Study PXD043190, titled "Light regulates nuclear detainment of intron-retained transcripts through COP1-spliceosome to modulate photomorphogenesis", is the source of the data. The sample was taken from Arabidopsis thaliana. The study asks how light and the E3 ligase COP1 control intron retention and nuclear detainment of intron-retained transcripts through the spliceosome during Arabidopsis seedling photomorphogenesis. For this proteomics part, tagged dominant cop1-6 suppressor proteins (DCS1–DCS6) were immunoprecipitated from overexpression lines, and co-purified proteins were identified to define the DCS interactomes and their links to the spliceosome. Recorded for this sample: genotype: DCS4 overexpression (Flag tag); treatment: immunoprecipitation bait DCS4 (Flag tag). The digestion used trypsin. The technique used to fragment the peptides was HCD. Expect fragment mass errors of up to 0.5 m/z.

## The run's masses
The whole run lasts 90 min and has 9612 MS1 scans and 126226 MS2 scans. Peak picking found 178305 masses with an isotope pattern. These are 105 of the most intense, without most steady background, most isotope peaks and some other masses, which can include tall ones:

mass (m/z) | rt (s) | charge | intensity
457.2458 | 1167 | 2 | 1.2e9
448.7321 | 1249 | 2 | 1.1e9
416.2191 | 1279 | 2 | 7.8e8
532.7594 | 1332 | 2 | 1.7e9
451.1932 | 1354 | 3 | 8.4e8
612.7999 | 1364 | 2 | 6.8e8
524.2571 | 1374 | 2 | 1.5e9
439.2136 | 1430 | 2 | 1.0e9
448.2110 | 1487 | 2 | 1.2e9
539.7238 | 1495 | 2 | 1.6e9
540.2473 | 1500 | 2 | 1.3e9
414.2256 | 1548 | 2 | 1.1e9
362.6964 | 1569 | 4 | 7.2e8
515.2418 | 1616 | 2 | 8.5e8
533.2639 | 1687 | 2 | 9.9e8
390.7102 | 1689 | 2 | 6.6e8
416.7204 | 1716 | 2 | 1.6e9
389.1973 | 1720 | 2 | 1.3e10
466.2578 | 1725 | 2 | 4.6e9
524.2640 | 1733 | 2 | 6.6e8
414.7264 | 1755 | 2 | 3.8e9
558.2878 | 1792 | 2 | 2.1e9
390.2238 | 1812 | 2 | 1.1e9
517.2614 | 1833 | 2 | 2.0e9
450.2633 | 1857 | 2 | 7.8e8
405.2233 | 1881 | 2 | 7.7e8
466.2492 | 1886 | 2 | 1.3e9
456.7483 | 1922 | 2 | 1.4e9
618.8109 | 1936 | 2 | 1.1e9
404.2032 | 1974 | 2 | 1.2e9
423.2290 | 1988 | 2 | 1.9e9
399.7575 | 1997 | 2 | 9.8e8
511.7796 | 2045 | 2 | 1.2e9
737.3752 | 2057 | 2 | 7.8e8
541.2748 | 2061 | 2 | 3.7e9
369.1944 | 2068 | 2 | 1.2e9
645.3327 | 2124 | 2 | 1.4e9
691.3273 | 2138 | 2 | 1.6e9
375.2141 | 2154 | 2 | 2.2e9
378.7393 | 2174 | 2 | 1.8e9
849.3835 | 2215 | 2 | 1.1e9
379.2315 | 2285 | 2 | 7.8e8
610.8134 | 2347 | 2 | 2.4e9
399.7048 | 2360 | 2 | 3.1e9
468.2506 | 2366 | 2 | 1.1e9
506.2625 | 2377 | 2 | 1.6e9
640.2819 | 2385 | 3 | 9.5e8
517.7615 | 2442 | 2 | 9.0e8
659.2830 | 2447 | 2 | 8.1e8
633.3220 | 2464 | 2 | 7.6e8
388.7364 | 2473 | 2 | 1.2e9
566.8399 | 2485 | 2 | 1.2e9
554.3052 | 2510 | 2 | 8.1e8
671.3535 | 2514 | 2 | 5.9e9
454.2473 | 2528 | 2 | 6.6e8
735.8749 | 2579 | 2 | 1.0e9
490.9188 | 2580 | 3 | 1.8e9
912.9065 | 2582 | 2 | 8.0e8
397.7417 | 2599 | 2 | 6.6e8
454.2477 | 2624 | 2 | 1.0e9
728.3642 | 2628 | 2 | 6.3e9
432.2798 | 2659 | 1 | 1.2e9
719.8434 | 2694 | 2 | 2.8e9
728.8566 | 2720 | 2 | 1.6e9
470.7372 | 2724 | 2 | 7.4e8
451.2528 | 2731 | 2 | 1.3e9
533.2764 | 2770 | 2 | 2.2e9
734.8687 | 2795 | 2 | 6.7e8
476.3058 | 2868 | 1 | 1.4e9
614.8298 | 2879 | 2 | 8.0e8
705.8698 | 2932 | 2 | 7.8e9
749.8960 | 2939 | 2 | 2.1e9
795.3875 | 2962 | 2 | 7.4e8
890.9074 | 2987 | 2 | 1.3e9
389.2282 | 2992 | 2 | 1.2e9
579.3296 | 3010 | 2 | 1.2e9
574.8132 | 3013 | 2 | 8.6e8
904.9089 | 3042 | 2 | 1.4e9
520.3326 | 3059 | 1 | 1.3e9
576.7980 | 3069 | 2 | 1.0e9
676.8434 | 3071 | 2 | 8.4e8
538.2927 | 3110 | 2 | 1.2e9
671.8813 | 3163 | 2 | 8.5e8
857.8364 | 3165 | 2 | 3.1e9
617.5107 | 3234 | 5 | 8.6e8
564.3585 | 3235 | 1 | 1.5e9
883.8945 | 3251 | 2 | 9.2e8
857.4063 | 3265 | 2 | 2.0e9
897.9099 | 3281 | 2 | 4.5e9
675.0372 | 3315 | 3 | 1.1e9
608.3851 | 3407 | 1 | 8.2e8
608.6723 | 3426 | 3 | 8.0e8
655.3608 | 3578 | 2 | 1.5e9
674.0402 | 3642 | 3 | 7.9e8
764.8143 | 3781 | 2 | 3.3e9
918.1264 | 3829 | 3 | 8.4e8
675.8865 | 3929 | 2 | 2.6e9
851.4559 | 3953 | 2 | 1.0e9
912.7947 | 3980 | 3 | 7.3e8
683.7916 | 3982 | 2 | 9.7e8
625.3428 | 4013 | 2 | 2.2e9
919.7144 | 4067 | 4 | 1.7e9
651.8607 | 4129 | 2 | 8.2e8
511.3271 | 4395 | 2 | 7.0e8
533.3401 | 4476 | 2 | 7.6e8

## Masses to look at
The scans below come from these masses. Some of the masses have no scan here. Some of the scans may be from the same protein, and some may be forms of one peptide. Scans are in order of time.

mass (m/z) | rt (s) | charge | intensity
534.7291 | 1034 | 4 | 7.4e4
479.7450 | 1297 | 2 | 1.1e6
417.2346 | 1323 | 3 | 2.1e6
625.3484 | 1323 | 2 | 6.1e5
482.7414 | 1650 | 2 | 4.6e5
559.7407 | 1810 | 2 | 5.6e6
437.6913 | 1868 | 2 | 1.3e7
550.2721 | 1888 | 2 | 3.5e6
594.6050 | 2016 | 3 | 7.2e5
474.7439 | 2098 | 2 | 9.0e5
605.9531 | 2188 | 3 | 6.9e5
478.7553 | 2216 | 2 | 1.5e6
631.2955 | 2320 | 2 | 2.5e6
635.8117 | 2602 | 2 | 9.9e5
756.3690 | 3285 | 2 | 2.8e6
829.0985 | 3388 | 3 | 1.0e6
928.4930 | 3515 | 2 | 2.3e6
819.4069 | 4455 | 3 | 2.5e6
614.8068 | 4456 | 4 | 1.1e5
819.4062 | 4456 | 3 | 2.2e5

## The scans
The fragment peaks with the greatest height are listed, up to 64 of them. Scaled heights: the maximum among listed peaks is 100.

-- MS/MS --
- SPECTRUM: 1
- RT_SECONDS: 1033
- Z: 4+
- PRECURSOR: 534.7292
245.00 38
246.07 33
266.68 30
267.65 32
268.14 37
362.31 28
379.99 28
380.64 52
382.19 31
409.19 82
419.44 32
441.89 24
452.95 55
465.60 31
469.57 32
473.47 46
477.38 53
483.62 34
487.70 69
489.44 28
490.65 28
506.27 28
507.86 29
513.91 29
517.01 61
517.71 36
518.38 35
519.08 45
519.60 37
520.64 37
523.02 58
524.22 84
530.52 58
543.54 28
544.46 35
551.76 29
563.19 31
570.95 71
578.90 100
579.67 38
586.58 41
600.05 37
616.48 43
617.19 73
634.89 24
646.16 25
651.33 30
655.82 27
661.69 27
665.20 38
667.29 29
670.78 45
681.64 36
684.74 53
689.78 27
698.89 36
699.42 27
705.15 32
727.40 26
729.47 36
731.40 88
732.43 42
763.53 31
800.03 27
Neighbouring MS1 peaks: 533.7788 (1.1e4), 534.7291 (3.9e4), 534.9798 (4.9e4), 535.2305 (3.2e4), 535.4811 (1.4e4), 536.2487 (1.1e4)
Putative peptide: HNQHQDGYGSSGHDQNQAR, 99%
From: cDNA-5-encoded protein (Q38810)
Peak annotations: y5 (616.48), y6 (731.40), y11++ (578.90), y18+++ (667.29), b9++ (519.60), b12++ (634.89), b14+++ (507.86), b3-H2O (362.31), precursor-H2O++++ (530.52), y6 isotope (732.43)

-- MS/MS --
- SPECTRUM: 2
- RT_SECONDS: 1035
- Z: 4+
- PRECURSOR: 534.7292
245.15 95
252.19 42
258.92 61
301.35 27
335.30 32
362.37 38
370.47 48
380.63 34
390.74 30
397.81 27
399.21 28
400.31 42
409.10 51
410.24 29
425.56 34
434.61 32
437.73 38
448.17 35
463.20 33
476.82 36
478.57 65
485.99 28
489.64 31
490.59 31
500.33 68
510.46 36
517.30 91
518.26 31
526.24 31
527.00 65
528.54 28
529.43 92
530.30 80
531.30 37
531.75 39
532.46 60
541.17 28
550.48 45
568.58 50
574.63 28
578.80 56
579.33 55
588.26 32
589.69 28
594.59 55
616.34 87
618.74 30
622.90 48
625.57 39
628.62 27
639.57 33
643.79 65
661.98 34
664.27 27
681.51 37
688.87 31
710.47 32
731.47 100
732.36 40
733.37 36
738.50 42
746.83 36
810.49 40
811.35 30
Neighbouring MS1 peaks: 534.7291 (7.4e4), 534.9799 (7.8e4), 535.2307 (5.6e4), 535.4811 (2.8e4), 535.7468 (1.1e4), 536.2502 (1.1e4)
Same precursor as scan 1 and at about the same time. Shared peaks include that scan's y5, y6 and y11++.
Putative peptide: HNQHQDGYGSSGHDQNQAR, 99%
From: cDNA-5-encoded protein (Q38810)
Peak annotations: y5 (616.34), y6 (731.47), y11++ (578.80), y13++ (688.87), y15++ (810.49), b2 (252.19), b4 (517.30), y10++ or b15+++ (550.48), b4 isotope (518.26), y6 isotope (732.36)

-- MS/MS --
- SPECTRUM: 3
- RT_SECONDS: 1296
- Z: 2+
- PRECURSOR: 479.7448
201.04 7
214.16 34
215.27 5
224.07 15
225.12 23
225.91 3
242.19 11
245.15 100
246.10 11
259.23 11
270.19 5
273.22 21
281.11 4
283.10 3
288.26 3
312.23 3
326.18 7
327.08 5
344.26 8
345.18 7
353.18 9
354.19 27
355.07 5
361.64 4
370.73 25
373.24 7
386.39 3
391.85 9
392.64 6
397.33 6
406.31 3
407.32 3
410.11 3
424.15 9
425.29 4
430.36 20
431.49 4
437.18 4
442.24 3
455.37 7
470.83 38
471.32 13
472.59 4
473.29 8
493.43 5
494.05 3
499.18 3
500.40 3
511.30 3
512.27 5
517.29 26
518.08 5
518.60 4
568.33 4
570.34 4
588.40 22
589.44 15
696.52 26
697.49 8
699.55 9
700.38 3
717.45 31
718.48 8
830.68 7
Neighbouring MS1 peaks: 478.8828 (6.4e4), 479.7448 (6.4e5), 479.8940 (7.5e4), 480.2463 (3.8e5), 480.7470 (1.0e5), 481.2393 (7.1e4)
Putative peptide: QLEASGKPE, 99%
From: Oxygen-evolving enhancer protein 1-2, chloroplastic (PSBO2, Q9S841)
Peak annotations: y2 (245.15), y3 (373.24), y4 (430.36), y5 (517.29), y5++ (259.23), y6 (588.40), y7 (717.45), b2 (242.19), b4 (442.24), y6-H2O (570.34), b2-H2O (224.07), b2-NH3 (225.12), b3-H2O (353.18), b3-NH3 (354.19), b4-H2O (424.15), b5-H2O (511.30), b5-NH3 (512.27), b6-H2O (568.33), b7-H2O (696.52), a2 (214.16), precursor-H2O++ (470.83), b3-NH3 isotope (355.07), y4 isotope (431.49), y7 isotope (718.48)

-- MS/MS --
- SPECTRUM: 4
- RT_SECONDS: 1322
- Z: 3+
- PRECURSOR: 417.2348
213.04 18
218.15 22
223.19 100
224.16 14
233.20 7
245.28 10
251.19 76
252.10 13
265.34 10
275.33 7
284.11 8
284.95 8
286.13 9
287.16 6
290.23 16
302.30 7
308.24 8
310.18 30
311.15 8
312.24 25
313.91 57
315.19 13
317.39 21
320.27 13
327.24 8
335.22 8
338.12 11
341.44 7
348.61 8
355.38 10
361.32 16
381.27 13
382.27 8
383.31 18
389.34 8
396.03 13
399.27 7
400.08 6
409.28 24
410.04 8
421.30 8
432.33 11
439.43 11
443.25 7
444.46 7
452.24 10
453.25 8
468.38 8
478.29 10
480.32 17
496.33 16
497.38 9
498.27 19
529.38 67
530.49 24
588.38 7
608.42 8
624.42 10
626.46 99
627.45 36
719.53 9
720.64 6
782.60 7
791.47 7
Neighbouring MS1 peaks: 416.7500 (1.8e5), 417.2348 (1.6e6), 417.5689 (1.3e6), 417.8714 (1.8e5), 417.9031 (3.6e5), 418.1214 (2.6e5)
Putative peptide: HISTGKPPDVAK, 99%
From: hypothetical protein (At1g03030, A0A654EBB4)
Peak annotations: y2 (218.15), y3 (317.39), y4 (432.33), y5 (529.38), y6 (626.46), y6++ (313.91), b2 (251.19), b4 (439.43), b5 (496.33), b6 (624.42), b7++ (361.32), b2-H2O (233.20), b3-H2O (320.27), b4-H2O (421.30), b5-H2O (478.29), a2 (223.19), a3 (310.18), y5++ or y8-H2O+++ (265.34), y5 isotope (530.49), y6 isotope (627.45)

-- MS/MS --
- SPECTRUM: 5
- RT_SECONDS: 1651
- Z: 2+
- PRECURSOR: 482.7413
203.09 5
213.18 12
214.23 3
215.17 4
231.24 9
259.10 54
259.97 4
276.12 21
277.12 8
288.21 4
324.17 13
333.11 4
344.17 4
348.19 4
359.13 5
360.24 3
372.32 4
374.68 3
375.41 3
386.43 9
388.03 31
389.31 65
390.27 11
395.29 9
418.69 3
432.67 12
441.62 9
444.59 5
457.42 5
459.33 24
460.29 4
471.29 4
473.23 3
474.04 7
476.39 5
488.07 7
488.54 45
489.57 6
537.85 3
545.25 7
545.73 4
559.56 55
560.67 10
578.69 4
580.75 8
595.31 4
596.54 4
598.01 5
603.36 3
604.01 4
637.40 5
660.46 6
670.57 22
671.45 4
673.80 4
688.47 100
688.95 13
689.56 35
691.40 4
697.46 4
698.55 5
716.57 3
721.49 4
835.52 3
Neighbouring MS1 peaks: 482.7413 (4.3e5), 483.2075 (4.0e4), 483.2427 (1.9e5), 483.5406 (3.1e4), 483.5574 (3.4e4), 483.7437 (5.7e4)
Putative peptide: EM[Oxidation]EAVLTR, 99%
From: Pentatricopeptide repeat-containing protein At4g39620, chloroplastic (EMB2453, Q9SV96)
Peak annotations: y2 (276.12), y3 (389.31), y4 (488.54), y5 (559.56), y6 (688.47), y7 (835.52), y3-NH3 (372.32), y6-H2O (670.57), b2-H2O (259.10), b3-H2O (388.03), b4-H2O (459.33), y3 isotope (390.27), b4-H2O isotope (460.29), y4 isotope (489.57), y5 isotope (560.67)

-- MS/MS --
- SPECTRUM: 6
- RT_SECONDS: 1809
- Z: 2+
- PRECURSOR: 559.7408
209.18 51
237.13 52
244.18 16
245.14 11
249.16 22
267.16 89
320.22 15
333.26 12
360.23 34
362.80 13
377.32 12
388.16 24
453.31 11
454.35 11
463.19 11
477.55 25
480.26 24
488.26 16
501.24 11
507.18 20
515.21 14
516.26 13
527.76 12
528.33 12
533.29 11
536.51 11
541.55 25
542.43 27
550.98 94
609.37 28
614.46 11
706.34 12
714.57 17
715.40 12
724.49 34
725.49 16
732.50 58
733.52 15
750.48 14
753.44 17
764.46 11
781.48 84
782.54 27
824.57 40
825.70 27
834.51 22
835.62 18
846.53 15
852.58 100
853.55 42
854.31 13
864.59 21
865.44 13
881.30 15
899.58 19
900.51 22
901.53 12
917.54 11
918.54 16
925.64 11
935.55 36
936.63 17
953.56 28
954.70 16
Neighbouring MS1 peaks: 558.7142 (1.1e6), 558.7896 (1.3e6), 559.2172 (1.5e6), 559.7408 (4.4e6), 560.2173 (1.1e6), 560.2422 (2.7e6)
Putative peptide: HVNEEDGATF, 99%
From: Uncharacterized protein (AXX17_At3g56830, A0A178VJL9)
Peak annotations: y2 (267.16), b2 (237.13), b4 (480.26), b5 (609.37), b6 (724.49), b7 (781.48), b8 (852.58), b9 (953.56), y4-H2O (377.32), b3-H2O (333.26), b4-NH3 (463.19), b6-H2O (706.34), b7-NH3 (764.46), b8-H2O (834.51), b9-H2O (935.55), a2 (209.18), precursor-H2O++ (550.98), b6 isotope (725.49), b7 isotope (782.54), b8 isotope (853.55), b9-H2O isotope (936.63), b9 isotope (954.70)

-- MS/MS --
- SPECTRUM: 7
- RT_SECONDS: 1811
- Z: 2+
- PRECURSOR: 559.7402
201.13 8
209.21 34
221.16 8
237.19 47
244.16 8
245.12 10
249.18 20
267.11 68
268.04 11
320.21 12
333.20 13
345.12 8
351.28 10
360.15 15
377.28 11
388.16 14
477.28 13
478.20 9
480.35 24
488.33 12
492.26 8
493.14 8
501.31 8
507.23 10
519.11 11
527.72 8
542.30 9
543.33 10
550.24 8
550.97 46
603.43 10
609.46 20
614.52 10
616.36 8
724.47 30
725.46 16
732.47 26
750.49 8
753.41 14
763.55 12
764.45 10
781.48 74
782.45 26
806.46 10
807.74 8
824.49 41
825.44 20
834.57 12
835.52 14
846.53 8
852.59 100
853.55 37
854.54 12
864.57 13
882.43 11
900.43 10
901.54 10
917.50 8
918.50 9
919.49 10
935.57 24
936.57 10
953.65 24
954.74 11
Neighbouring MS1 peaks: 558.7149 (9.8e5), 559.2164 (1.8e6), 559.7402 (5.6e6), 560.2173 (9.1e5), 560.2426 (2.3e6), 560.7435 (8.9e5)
Same precursor as scan 6 and at about the same time. Recurring here: scan 6's b2, b4, b5, b6, b7, b8, b9 and y2.
Putative peptide: HVNEEDGATF, 99%
From: Uncharacterized protein (AXX17_At3g56830, A0A178VJL9)
Peak annotations: y2 (267.11), y8 (882.43), b2 (237.19), b3 (351.28), b4 (480.35), b5 (609.46), b6 (724.47), b7 (781.48), b8 (852.59), b9 (953.65), y5-H2O (492.26), y7-H2O (750.49), b3-H2O (333.20), b7-H2O (763.55), b8-H2O (834.57), b8-NH3 (835.52), b9-H2O (935.57), a2 (209.21), precursor-H2O++ (550.97), b6 isotope (725.46), b7 isotope (782.45), b8 isotope (853.55), b9 isotope (954.74)

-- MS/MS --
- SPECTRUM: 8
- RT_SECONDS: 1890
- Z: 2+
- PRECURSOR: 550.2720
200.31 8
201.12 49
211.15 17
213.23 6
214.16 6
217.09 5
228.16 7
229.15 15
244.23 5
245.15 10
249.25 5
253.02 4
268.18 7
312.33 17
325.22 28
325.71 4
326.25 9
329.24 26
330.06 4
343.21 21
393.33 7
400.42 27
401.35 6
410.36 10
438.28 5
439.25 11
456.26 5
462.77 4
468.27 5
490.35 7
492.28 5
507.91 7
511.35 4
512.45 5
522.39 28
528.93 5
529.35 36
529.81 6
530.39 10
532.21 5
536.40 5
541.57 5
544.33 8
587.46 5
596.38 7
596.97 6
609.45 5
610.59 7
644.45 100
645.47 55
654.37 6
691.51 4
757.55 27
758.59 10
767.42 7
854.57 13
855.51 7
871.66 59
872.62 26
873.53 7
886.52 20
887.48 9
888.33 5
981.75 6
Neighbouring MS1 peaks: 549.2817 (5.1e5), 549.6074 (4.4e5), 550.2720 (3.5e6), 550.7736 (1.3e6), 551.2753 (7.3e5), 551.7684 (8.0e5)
Putative peptide: EVNIDEAPGR, 99%
From: Alpha/beta-Hydrolases superfamily protein (MAGL15, A0A1P8B9I4)
Peak annotations: y3 (329.24), y4 (400.42), y5 (529.35), y6 (644.45), y7 (757.55), y8 (871.66), b2 (229.15), b3 (343.21), b4 (456.26), y2-H2O (214.16), y3-NH3 (312.33), y5-H2O (511.35), y5-NH3 (512.45), y8-NH3 (854.57), b2-H2O (211.15), b3-H2O (325.22), b4-H2O (438.28), b4-NH3 (439.25), a2 (201.12), y4 isotope (401.35), y6 isotope (645.47), y7 isotope (758.59), y8-NH3 isotope (855.51), y8 isotope (872.62)

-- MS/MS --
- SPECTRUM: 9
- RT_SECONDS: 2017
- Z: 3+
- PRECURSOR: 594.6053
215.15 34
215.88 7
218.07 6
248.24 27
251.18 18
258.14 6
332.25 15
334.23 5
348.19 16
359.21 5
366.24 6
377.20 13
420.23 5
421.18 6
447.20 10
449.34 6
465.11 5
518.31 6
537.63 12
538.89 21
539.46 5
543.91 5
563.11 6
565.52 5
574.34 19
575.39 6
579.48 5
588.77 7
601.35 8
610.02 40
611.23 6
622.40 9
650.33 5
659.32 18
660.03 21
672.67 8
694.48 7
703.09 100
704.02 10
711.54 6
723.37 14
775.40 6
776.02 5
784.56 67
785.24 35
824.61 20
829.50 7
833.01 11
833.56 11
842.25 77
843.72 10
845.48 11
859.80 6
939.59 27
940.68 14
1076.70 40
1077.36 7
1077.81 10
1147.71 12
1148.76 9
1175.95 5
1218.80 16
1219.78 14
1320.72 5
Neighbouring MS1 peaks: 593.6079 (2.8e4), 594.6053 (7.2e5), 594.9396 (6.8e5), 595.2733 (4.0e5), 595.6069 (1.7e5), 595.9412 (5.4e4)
Putative peptide: VDYSVAAHDTTGGMETK, 99%
From: Isopentenyl phosphate kinase (IPK, Q8H1F7)
Peak annotations: y2 (248.24), y3 (377.20), y5 (565.52), y6 (622.40), y7 (723.37), y8 (824.61), y9 (939.59), y10 (1076.70), y10++ (538.89), y11 (1147.71), y11++ (574.34), y12 (1218.80), y12++ (610.02), y13++ (659.32), y14++ (703.09), y15++ (784.56), y16++ (842.25), b2 (215.15), b8 (843.72), y16-H2O++ (833.01), b4-H2O (447.20), y9 isotope (940.68), y11 isotope (1148.76), y12 isotope (1219.78)

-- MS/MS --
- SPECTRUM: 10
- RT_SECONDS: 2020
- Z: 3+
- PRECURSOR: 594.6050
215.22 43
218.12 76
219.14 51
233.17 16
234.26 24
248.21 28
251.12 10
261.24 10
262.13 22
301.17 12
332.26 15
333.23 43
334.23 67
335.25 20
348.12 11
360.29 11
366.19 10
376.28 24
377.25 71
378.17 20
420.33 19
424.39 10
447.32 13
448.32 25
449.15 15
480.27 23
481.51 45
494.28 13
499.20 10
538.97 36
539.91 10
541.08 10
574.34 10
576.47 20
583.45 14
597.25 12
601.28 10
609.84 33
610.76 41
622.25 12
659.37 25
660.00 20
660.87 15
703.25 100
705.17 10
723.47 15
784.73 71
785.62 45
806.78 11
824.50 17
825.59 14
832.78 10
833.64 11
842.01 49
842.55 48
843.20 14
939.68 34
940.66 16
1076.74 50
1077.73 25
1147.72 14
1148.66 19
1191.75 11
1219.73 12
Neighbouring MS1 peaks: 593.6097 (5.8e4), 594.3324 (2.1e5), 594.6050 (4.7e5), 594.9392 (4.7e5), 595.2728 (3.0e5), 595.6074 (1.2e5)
The same precursor as scan 9 and at about the same time. Recurring here: scan 9's y9, y10, y10++, y11, y11++, y13++, y15++ and y16++.
Putative peptide: VDYSVAAHDTTGGMETK, 99%
From: Isopentenyl phosphate kinase (IPK, Q8H1F7)
Peak annotations: y2 (248.21), y3 (377.25), y6 (622.25), y7 (723.47), y8 (824.50), y9 (939.68), y10 (1076.74), y10++ (538.97), y11 (1147.72), y11++ (574.34), y13++ (659.37), y15++ (784.73), y16++ (842.01), b2 (215.22), b4-H2O (447.32), b3-H2O or y3-NH3 (360.29), y14++ or b14++ (703.25), y9 isotope (940.66), y10 isotope (1077.73)

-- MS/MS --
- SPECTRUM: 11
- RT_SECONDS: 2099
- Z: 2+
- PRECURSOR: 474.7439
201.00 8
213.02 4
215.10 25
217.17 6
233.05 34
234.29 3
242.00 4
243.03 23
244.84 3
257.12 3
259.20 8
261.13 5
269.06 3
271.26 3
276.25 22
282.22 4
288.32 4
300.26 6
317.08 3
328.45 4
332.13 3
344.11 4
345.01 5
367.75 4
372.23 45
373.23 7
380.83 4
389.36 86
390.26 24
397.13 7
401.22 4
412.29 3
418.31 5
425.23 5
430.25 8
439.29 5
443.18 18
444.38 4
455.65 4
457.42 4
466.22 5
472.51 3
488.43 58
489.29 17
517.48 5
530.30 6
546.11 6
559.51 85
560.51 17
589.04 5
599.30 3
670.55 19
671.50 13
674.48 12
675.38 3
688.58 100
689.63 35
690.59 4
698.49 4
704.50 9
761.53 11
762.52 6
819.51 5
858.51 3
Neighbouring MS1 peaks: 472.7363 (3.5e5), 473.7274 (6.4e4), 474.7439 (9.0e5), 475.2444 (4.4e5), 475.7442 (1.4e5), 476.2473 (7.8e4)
Against scan 5, the neutral mass is about 15.99 Da lighter. The peaks in common include that scan's y2, y3, y4, y5 and y6. Shifted by that mass: scan 5's y7 to 819.51.
Putative peptide: EMEAVLTR, 99%
From: Pentatricopeptide repeat-containing protein At4g39620, chloroplastic (EMB2453, Q9SV96)
Peak annotations: y2 (276.25), y3 (389.36), y4 (488.43), y5 (559.51), y6 (688.58), y7 (819.51), b2 (261.13), b3 (390.26), y2-NH3 (259.20), y6-H2O (670.55), b3-H2O (372.23), b4-H2O (443.18), b4-H2O isotope (444.38), y4 isotope (489.29), y5 isotope (560.51), y6 isotope (689.63)

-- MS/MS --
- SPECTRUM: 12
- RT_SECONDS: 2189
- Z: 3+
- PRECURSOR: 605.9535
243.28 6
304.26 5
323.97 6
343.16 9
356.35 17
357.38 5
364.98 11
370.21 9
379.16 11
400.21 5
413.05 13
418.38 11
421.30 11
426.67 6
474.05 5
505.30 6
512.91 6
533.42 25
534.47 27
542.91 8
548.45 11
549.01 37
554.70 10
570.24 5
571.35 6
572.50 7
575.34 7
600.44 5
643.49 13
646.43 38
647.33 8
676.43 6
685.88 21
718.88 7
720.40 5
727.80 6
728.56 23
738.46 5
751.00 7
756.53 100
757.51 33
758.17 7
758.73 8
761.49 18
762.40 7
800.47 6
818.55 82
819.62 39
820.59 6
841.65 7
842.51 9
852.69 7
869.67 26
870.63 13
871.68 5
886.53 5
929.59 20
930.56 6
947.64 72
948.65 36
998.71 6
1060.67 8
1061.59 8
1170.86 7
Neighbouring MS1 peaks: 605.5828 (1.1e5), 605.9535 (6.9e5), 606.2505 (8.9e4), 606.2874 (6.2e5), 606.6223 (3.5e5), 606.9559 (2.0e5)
Putative peptide: IGRDENALEGDLDNER, 99%
From: Callose synthase 9 (CALS9, Q9SFU6)
Peak annotations: y2 (304.26), y3 (418.38), y4 (533.42), y5 (646.43), y5++ (323.97), y6 (761.49), y7 (818.55), y8 (947.64), y9 (1060.67), b5 (571.35), b7 (756.53), b7++ (379.16), b8 (869.67), b9 (998.71), y7-H2O (800.47), y8-H2O (929.59), b7-H2O (738.46), a7 (728.56), y5 isotope (647.33), b7 isotope (757.51), y6 isotope (762.40), y7 isotope (819.62), b8 isotope (870.63), y8 isotope (948.65)

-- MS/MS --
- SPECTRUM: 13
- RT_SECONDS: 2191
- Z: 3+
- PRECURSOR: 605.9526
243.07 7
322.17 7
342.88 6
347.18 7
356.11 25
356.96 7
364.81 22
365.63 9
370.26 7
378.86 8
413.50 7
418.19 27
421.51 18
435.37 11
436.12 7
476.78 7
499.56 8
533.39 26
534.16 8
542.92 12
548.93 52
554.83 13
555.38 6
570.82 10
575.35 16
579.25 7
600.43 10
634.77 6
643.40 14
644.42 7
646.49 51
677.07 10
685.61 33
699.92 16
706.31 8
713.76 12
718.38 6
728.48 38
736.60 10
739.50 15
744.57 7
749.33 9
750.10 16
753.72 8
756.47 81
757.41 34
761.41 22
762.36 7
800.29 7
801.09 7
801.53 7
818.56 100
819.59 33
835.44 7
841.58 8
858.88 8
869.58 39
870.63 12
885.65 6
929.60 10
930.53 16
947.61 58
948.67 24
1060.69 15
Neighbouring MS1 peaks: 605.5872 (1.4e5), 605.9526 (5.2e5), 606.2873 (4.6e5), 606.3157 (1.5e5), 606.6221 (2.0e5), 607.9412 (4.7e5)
The same precursor as scan 12 and at about the same time. Recurring here: scan 12's b7++, b8, y4, y5, y6, y7, y8 and y9.
Putative peptide: IGRDENALEGDLDNER, 99%
From: Callose synthase 9 (CALS9, Q9SFU6)
Peak annotations: y4 (533.39), y5 (646.49), y6 (761.41), y7 (818.56), y8 (947.61), y9 (1060.69), b6 (685.61), b7 (756.47), b7++ (378.86), b8 (869.58), b8++ (435.37), b13++ (699.92), y6-NH3 (744.57), y7-NH3 (801.53), y8-NH3 (930.53), y13-H2O++ (736.60), b7-NH3 (739.50), a7 (728.48), precursor-H2O+++ (600.43), b7 isotope (757.41), y6 isotope (762.36), y7 isotope (819.59), b8 isotope (870.63), y8 isotope (948.67)

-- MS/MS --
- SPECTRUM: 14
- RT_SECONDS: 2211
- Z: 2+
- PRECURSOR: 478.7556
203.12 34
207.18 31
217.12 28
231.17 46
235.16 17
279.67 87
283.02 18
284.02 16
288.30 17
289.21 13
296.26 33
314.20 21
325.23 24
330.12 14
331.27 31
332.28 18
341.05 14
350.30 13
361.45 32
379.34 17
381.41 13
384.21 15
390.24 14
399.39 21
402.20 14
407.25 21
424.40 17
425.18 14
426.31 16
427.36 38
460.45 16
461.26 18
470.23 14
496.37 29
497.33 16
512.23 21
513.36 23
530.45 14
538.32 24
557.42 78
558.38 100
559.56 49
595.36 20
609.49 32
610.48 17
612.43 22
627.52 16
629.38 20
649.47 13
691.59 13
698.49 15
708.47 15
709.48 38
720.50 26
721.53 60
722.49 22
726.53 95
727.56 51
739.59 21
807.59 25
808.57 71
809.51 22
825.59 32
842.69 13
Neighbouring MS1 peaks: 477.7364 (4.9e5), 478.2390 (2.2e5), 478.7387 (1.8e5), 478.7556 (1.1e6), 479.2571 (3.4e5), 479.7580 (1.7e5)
Putative peptide: DDNGKPVVL, 99%
From: Aspartate aminotransferase, mitochondrial (ASP1, P46643)
Peak annotations: y4 (427.36), y6 (612.43), y7 (726.53), b4 (402.20), b5 (530.45), b6 (627.52), b8 (825.59), b4-H2O (384.21), b5-H2O (512.23), b5-NH3 (513.36), a2 (203.12), b2 or y2 (231.17), y7 isotope (727.56)

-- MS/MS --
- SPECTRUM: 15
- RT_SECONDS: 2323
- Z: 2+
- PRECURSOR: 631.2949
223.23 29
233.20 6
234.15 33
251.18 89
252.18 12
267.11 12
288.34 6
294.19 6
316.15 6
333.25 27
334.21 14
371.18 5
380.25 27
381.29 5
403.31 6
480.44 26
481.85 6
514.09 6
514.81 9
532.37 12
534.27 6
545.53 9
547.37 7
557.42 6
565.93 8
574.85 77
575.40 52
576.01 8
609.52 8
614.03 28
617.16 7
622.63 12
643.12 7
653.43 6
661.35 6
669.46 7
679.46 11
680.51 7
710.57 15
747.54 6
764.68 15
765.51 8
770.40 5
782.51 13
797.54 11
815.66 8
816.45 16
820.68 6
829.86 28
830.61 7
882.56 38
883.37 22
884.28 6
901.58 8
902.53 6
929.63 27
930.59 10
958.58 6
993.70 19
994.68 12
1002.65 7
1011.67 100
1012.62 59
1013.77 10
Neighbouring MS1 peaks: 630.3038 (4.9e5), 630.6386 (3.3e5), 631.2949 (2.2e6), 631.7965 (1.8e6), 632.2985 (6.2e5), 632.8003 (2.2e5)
Putative peptide: LHEGDTEFWK, 99%
From: T6K12.12 protein (T6K12.12, Q9M8Y2)
Peak annotations: y2 (333.25), y3 (480.44), y4 (609.52), y5 (710.57), y7 (882.56), y8 (1011.67), y9++ (574.85), b2 (251.18), b3 (380.25), b6 (653.43), b7 (782.51), b8 (929.63), b2-H2O (233.20), b5-H2O (534.27), a2 (223.23), a8 (901.58), precursor-H2O++ (622.63), b3 isotope (381.29), y7 isotope (883.37), b8 isotope (930.59), y8 isotope (1012.62)

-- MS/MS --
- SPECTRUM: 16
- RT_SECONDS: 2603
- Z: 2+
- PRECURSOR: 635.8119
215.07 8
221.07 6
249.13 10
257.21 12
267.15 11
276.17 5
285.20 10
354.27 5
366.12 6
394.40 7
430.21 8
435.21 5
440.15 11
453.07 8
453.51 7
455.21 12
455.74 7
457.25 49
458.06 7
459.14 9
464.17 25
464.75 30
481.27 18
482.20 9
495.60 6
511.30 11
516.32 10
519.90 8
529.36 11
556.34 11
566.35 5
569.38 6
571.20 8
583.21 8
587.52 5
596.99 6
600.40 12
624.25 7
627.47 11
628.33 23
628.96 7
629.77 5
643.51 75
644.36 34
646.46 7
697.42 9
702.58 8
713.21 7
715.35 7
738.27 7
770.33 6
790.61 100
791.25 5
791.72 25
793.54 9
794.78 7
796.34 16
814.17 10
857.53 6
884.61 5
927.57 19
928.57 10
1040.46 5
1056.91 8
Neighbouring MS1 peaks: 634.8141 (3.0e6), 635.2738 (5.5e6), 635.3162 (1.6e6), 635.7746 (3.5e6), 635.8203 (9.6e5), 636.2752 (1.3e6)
Putative peptide: DVEHFSVPQGR, 99%
From: Protein DUF642 L-GALACTONO-1,4-LACTONE-RESPONSIVE GENE 2 (DGR2, Q94F20) (or a close relative)
Peak annotations: y4 (457.25), y5 (556.34), y6 (643.51), y7 (790.61), y8 (927.57), b2 (215.07), b4 (481.27), b5 (628.33), b6 (715.35), b6-H2O (697.42), b7-H2O (796.34), y4 isotope (458.06), y6 isotope (644.36), y8 isotope (928.57)

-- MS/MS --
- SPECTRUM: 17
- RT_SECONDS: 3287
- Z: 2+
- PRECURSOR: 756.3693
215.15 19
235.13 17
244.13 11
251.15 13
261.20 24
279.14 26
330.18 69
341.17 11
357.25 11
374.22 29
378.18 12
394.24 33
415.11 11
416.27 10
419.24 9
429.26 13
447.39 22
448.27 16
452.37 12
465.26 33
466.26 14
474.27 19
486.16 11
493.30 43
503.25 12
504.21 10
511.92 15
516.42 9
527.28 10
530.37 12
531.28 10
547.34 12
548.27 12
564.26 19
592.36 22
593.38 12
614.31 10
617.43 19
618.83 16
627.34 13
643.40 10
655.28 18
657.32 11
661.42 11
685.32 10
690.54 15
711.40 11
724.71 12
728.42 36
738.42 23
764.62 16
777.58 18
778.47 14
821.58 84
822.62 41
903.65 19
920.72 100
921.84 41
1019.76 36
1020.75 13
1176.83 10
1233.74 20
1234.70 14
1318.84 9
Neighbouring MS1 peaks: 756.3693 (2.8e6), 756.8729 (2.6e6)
Putative peptide: VDDYVVGFNELGGK, 99%
From: Thioredoxin domain-containing protein 9 homolog (At2g18990, O64628)
Peak annotations: y3 (261.20), y5 (503.25), y6 (617.43), y7 (764.62), y8 (821.58), y9 (920.72), y10 (1019.76), b2 (215.15), b3 (330.18), b4 (493.30), b5 (592.36), b11-H2O (1233.74), a4 (465.26), a5 (564.26), y8 isotope (822.62), y9 isotope (921.84), y10 isotope (1020.75)

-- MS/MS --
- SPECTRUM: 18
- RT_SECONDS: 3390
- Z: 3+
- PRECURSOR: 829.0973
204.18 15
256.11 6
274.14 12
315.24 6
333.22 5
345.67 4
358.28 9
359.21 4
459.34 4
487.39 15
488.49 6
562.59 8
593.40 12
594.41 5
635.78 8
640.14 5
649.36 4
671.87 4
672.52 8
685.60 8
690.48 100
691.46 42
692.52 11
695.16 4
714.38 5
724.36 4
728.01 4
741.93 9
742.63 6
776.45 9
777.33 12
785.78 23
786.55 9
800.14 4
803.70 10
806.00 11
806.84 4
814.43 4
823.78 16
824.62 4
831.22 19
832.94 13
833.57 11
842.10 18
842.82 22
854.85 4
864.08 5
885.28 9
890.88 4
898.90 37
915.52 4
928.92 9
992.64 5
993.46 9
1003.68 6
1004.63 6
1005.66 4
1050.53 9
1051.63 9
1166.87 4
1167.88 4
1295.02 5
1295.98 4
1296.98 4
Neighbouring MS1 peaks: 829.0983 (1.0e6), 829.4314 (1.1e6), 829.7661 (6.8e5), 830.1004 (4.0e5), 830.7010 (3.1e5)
Putative peptide: ASDLDKEERPEVLSLLPPYEGK, 50% / ASDLDKEERPEVLSLIPPYEGK, 50%
From: Phosphoethanolamine N-methyltransferase 2 (NMT2, Q944H0) (or a close relative)
Peak annotations, assuming the first: y2 (204.18), y3 (333.22), y5 (593.40), y6 (690.48), y7 (803.70), y9 (1003.68), y15++ (864.08), y16++ (928.92), y17++ (992.64), y18++ (1050.53), b3 (274.14), b12++ (685.60), b13++ (741.93), b14++ (785.78), b15++ (842.10), b16++ (898.90), y3-H2O (315.24), y6-H2O (672.52), b3-H2O (256.11), b15-H2O++ (832.94), b14-H2O++ or y20+++ (776.45), y5 isotope (594.41), y6 isotope (691.46)

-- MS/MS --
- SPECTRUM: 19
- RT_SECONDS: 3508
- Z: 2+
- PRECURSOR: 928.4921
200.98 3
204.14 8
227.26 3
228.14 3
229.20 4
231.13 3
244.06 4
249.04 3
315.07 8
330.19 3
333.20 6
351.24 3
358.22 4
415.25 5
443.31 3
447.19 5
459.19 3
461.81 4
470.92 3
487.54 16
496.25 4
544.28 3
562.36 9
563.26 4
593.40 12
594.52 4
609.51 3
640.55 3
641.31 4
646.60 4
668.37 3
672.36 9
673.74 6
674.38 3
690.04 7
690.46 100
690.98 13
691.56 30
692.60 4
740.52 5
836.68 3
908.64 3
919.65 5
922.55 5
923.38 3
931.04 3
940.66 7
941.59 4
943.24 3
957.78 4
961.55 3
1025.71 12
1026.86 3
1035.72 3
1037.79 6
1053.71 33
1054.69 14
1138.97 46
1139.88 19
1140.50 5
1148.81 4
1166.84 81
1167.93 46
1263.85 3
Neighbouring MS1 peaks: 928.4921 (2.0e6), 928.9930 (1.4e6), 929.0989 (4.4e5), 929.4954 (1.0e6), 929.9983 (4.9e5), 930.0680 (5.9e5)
Putative peptide: EERPEVLSLLPPYEGK, 50% / EERPEVLSLIPPYEGK, 50%
From: Phosphoethanolamine N-methyltransferase 2 (NMT2, Q944H0) (or a close relative)
Peak annotations, assuming the first: y2 (204.14), y3 (333.20), y4 (496.25), y5 (593.40), y6 (690.46), b3 (415.25), b5 (641.31), b6 (740.52), b8 (940.66), b9 (1053.71), b10 (1166.84), b11 (1263.85), y3-H2O (315.07), b7-NH3 (836.68), b8-H2O (922.55), b9-H2O (1035.72), b10-H2O (1148.81), a2 (231.13), a9 (1025.71), precursor-H2O++ (919.65), y5 isotope (594.52), b8-H2O isotope (923.38), b8 isotope (941.59), b9 isotope (1054.69), b10 isotope (1167.93)

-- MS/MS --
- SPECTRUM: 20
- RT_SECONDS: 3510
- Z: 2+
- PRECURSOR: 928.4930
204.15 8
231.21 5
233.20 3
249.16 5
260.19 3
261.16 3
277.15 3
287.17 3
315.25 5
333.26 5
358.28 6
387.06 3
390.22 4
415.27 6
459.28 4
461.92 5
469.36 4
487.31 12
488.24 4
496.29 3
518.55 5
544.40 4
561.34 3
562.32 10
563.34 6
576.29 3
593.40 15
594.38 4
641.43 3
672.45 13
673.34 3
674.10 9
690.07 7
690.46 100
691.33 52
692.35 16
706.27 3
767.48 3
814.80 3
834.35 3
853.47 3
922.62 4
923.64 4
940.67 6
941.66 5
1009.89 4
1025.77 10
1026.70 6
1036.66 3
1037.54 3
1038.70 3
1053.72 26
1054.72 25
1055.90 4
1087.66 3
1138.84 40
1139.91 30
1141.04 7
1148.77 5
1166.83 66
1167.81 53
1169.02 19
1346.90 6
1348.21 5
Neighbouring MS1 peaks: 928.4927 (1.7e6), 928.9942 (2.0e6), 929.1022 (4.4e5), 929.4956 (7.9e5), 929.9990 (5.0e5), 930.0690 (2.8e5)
Putative peptide: EERPEVLSLLPPYEGK, 50% / EERPEVLSLIPPYEGK, 50%
From: Phosphoethanolamine N-methyltransferase 2 (NMT2, Q944H0) (or a close relative)
Peak annotations, assuming the first: y2 (204.15), y3 (333.26), y4 (496.29), y5 (593.40), y6 (690.46), b3 (415.27), b5 (641.43), b7 (853.47), b8 (940.67), b9 (1053.72), b10 (1166.83), y3-H2O (315.25), y5-NH3 (576.29), y6-H2O (672.45), b8-H2O (922.62), b9-NH3 (1036.66), b10-H2O (1148.77), a2 (231.21), a9 (1025.77), y5 isotope (594.38), y6 isotope (691.33), b10 isotope (1167.81)

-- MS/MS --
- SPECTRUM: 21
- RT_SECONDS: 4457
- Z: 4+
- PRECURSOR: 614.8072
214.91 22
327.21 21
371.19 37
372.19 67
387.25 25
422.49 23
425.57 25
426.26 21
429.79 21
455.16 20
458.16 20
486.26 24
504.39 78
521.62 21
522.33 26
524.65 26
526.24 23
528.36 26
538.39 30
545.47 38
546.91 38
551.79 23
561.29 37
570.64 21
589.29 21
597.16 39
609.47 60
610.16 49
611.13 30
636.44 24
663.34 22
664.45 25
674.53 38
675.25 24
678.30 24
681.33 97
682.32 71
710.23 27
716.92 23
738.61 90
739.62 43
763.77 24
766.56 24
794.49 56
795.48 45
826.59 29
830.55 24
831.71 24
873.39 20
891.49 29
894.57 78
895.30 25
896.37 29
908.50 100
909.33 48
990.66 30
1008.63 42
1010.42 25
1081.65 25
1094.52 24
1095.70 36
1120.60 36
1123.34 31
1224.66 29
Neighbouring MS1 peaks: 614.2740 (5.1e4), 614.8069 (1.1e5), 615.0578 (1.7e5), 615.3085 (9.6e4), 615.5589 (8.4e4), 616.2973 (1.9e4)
Putative peptide: NHGGEDAINVIIESLGVESSM[Oxidation]IR, 99%
From: Uncharacterized protein (AXX17_At3g56830, A0A178VJL9)
Peak annotations: y4 (522.33), y5 (609.47), y6 (738.61), y8 (894.57), b7 (681.33), b8 (794.49), b9 (908.50), b11 (1120.60), b7-H2O (663.34), b9-NH3 (891.49), y6 isotope (739.62), b9 isotope (909.33)

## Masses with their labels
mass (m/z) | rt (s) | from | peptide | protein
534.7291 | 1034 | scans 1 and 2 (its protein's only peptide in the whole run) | HNQHQDGYGSSGHDQNQAR | cDNA-5-encoded protein (Q38810) (rests on one peptide)
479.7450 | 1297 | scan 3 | QLEASGKPE | PSBO2
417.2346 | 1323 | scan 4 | HISTGKPPDVAK | hypothetical protein (A0A654EBB4)
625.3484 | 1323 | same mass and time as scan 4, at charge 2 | HISTGKPPDVAK | hypothetical protein (A0A654EBB4)
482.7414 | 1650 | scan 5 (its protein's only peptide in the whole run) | EM[Oxidation]EAVLTR | EMB2453 (rests on one peptide)
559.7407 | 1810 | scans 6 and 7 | HVNEEDGATF | Uncharacterized protein (A0A178VJL9)
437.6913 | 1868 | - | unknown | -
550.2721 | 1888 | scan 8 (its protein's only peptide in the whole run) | EVNIDEAPGR | MAGL15 (rests on one peptide)
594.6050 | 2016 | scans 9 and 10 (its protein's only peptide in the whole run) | VDYSVAAHDTTGGMETK | IPK (rests on one peptide)
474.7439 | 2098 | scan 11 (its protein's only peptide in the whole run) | EMEAVLTR | EMB2453 (rests on one peptide)
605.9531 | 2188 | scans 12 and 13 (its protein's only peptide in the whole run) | IGRDENALEGDLDNER | CALS9 (rests on one peptide)
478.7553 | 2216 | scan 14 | DDNGKPVVL | ASP1
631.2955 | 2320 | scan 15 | LHEGDTEFWK | T6K12.12
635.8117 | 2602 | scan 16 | DVEHFSVPQGR | DGR2 (or a close relative)
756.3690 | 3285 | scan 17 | VDDYVVGFNELGGK | At2g18990
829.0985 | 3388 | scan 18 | ASDLDKEERPEVLSLLPPYEGK (I or L uncertain) | NMT2 (or a close relative)
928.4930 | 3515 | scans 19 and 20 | EERPEVLSLLPPYEGK (I or L uncertain) | NMT2 (or a close relative)
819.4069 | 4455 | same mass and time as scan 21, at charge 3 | NHGGEDAINVIIESLGVESSM[Oxidation]IR | Uncharacterized protein (A0A178VJL9)
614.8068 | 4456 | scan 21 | NHGGEDAINVIIESLGVESSM[Oxidation]IR | Uncharacterized protein (A0A178VJL9)
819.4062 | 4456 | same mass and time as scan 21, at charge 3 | NHGGEDAINVIIESLGVESSM[Oxidation]IR | Uncharacterized protein (A0A178VJL9)

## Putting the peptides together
- Scans 6, 7 and 21: 2 peptides of Uncharacterized protein (AXX17_At3g56830, A0A178VJL9). These scans cover residues 176-185 and 239-261 of its 347 residues.
- Scans 18, 19 and 20: 2 peptides of Phosphoethanolamine N-methyltransferase 2 (NMT2, Q944H0). These scans cover residues 34-55 of its 491 residues. Each could also come from a close relative.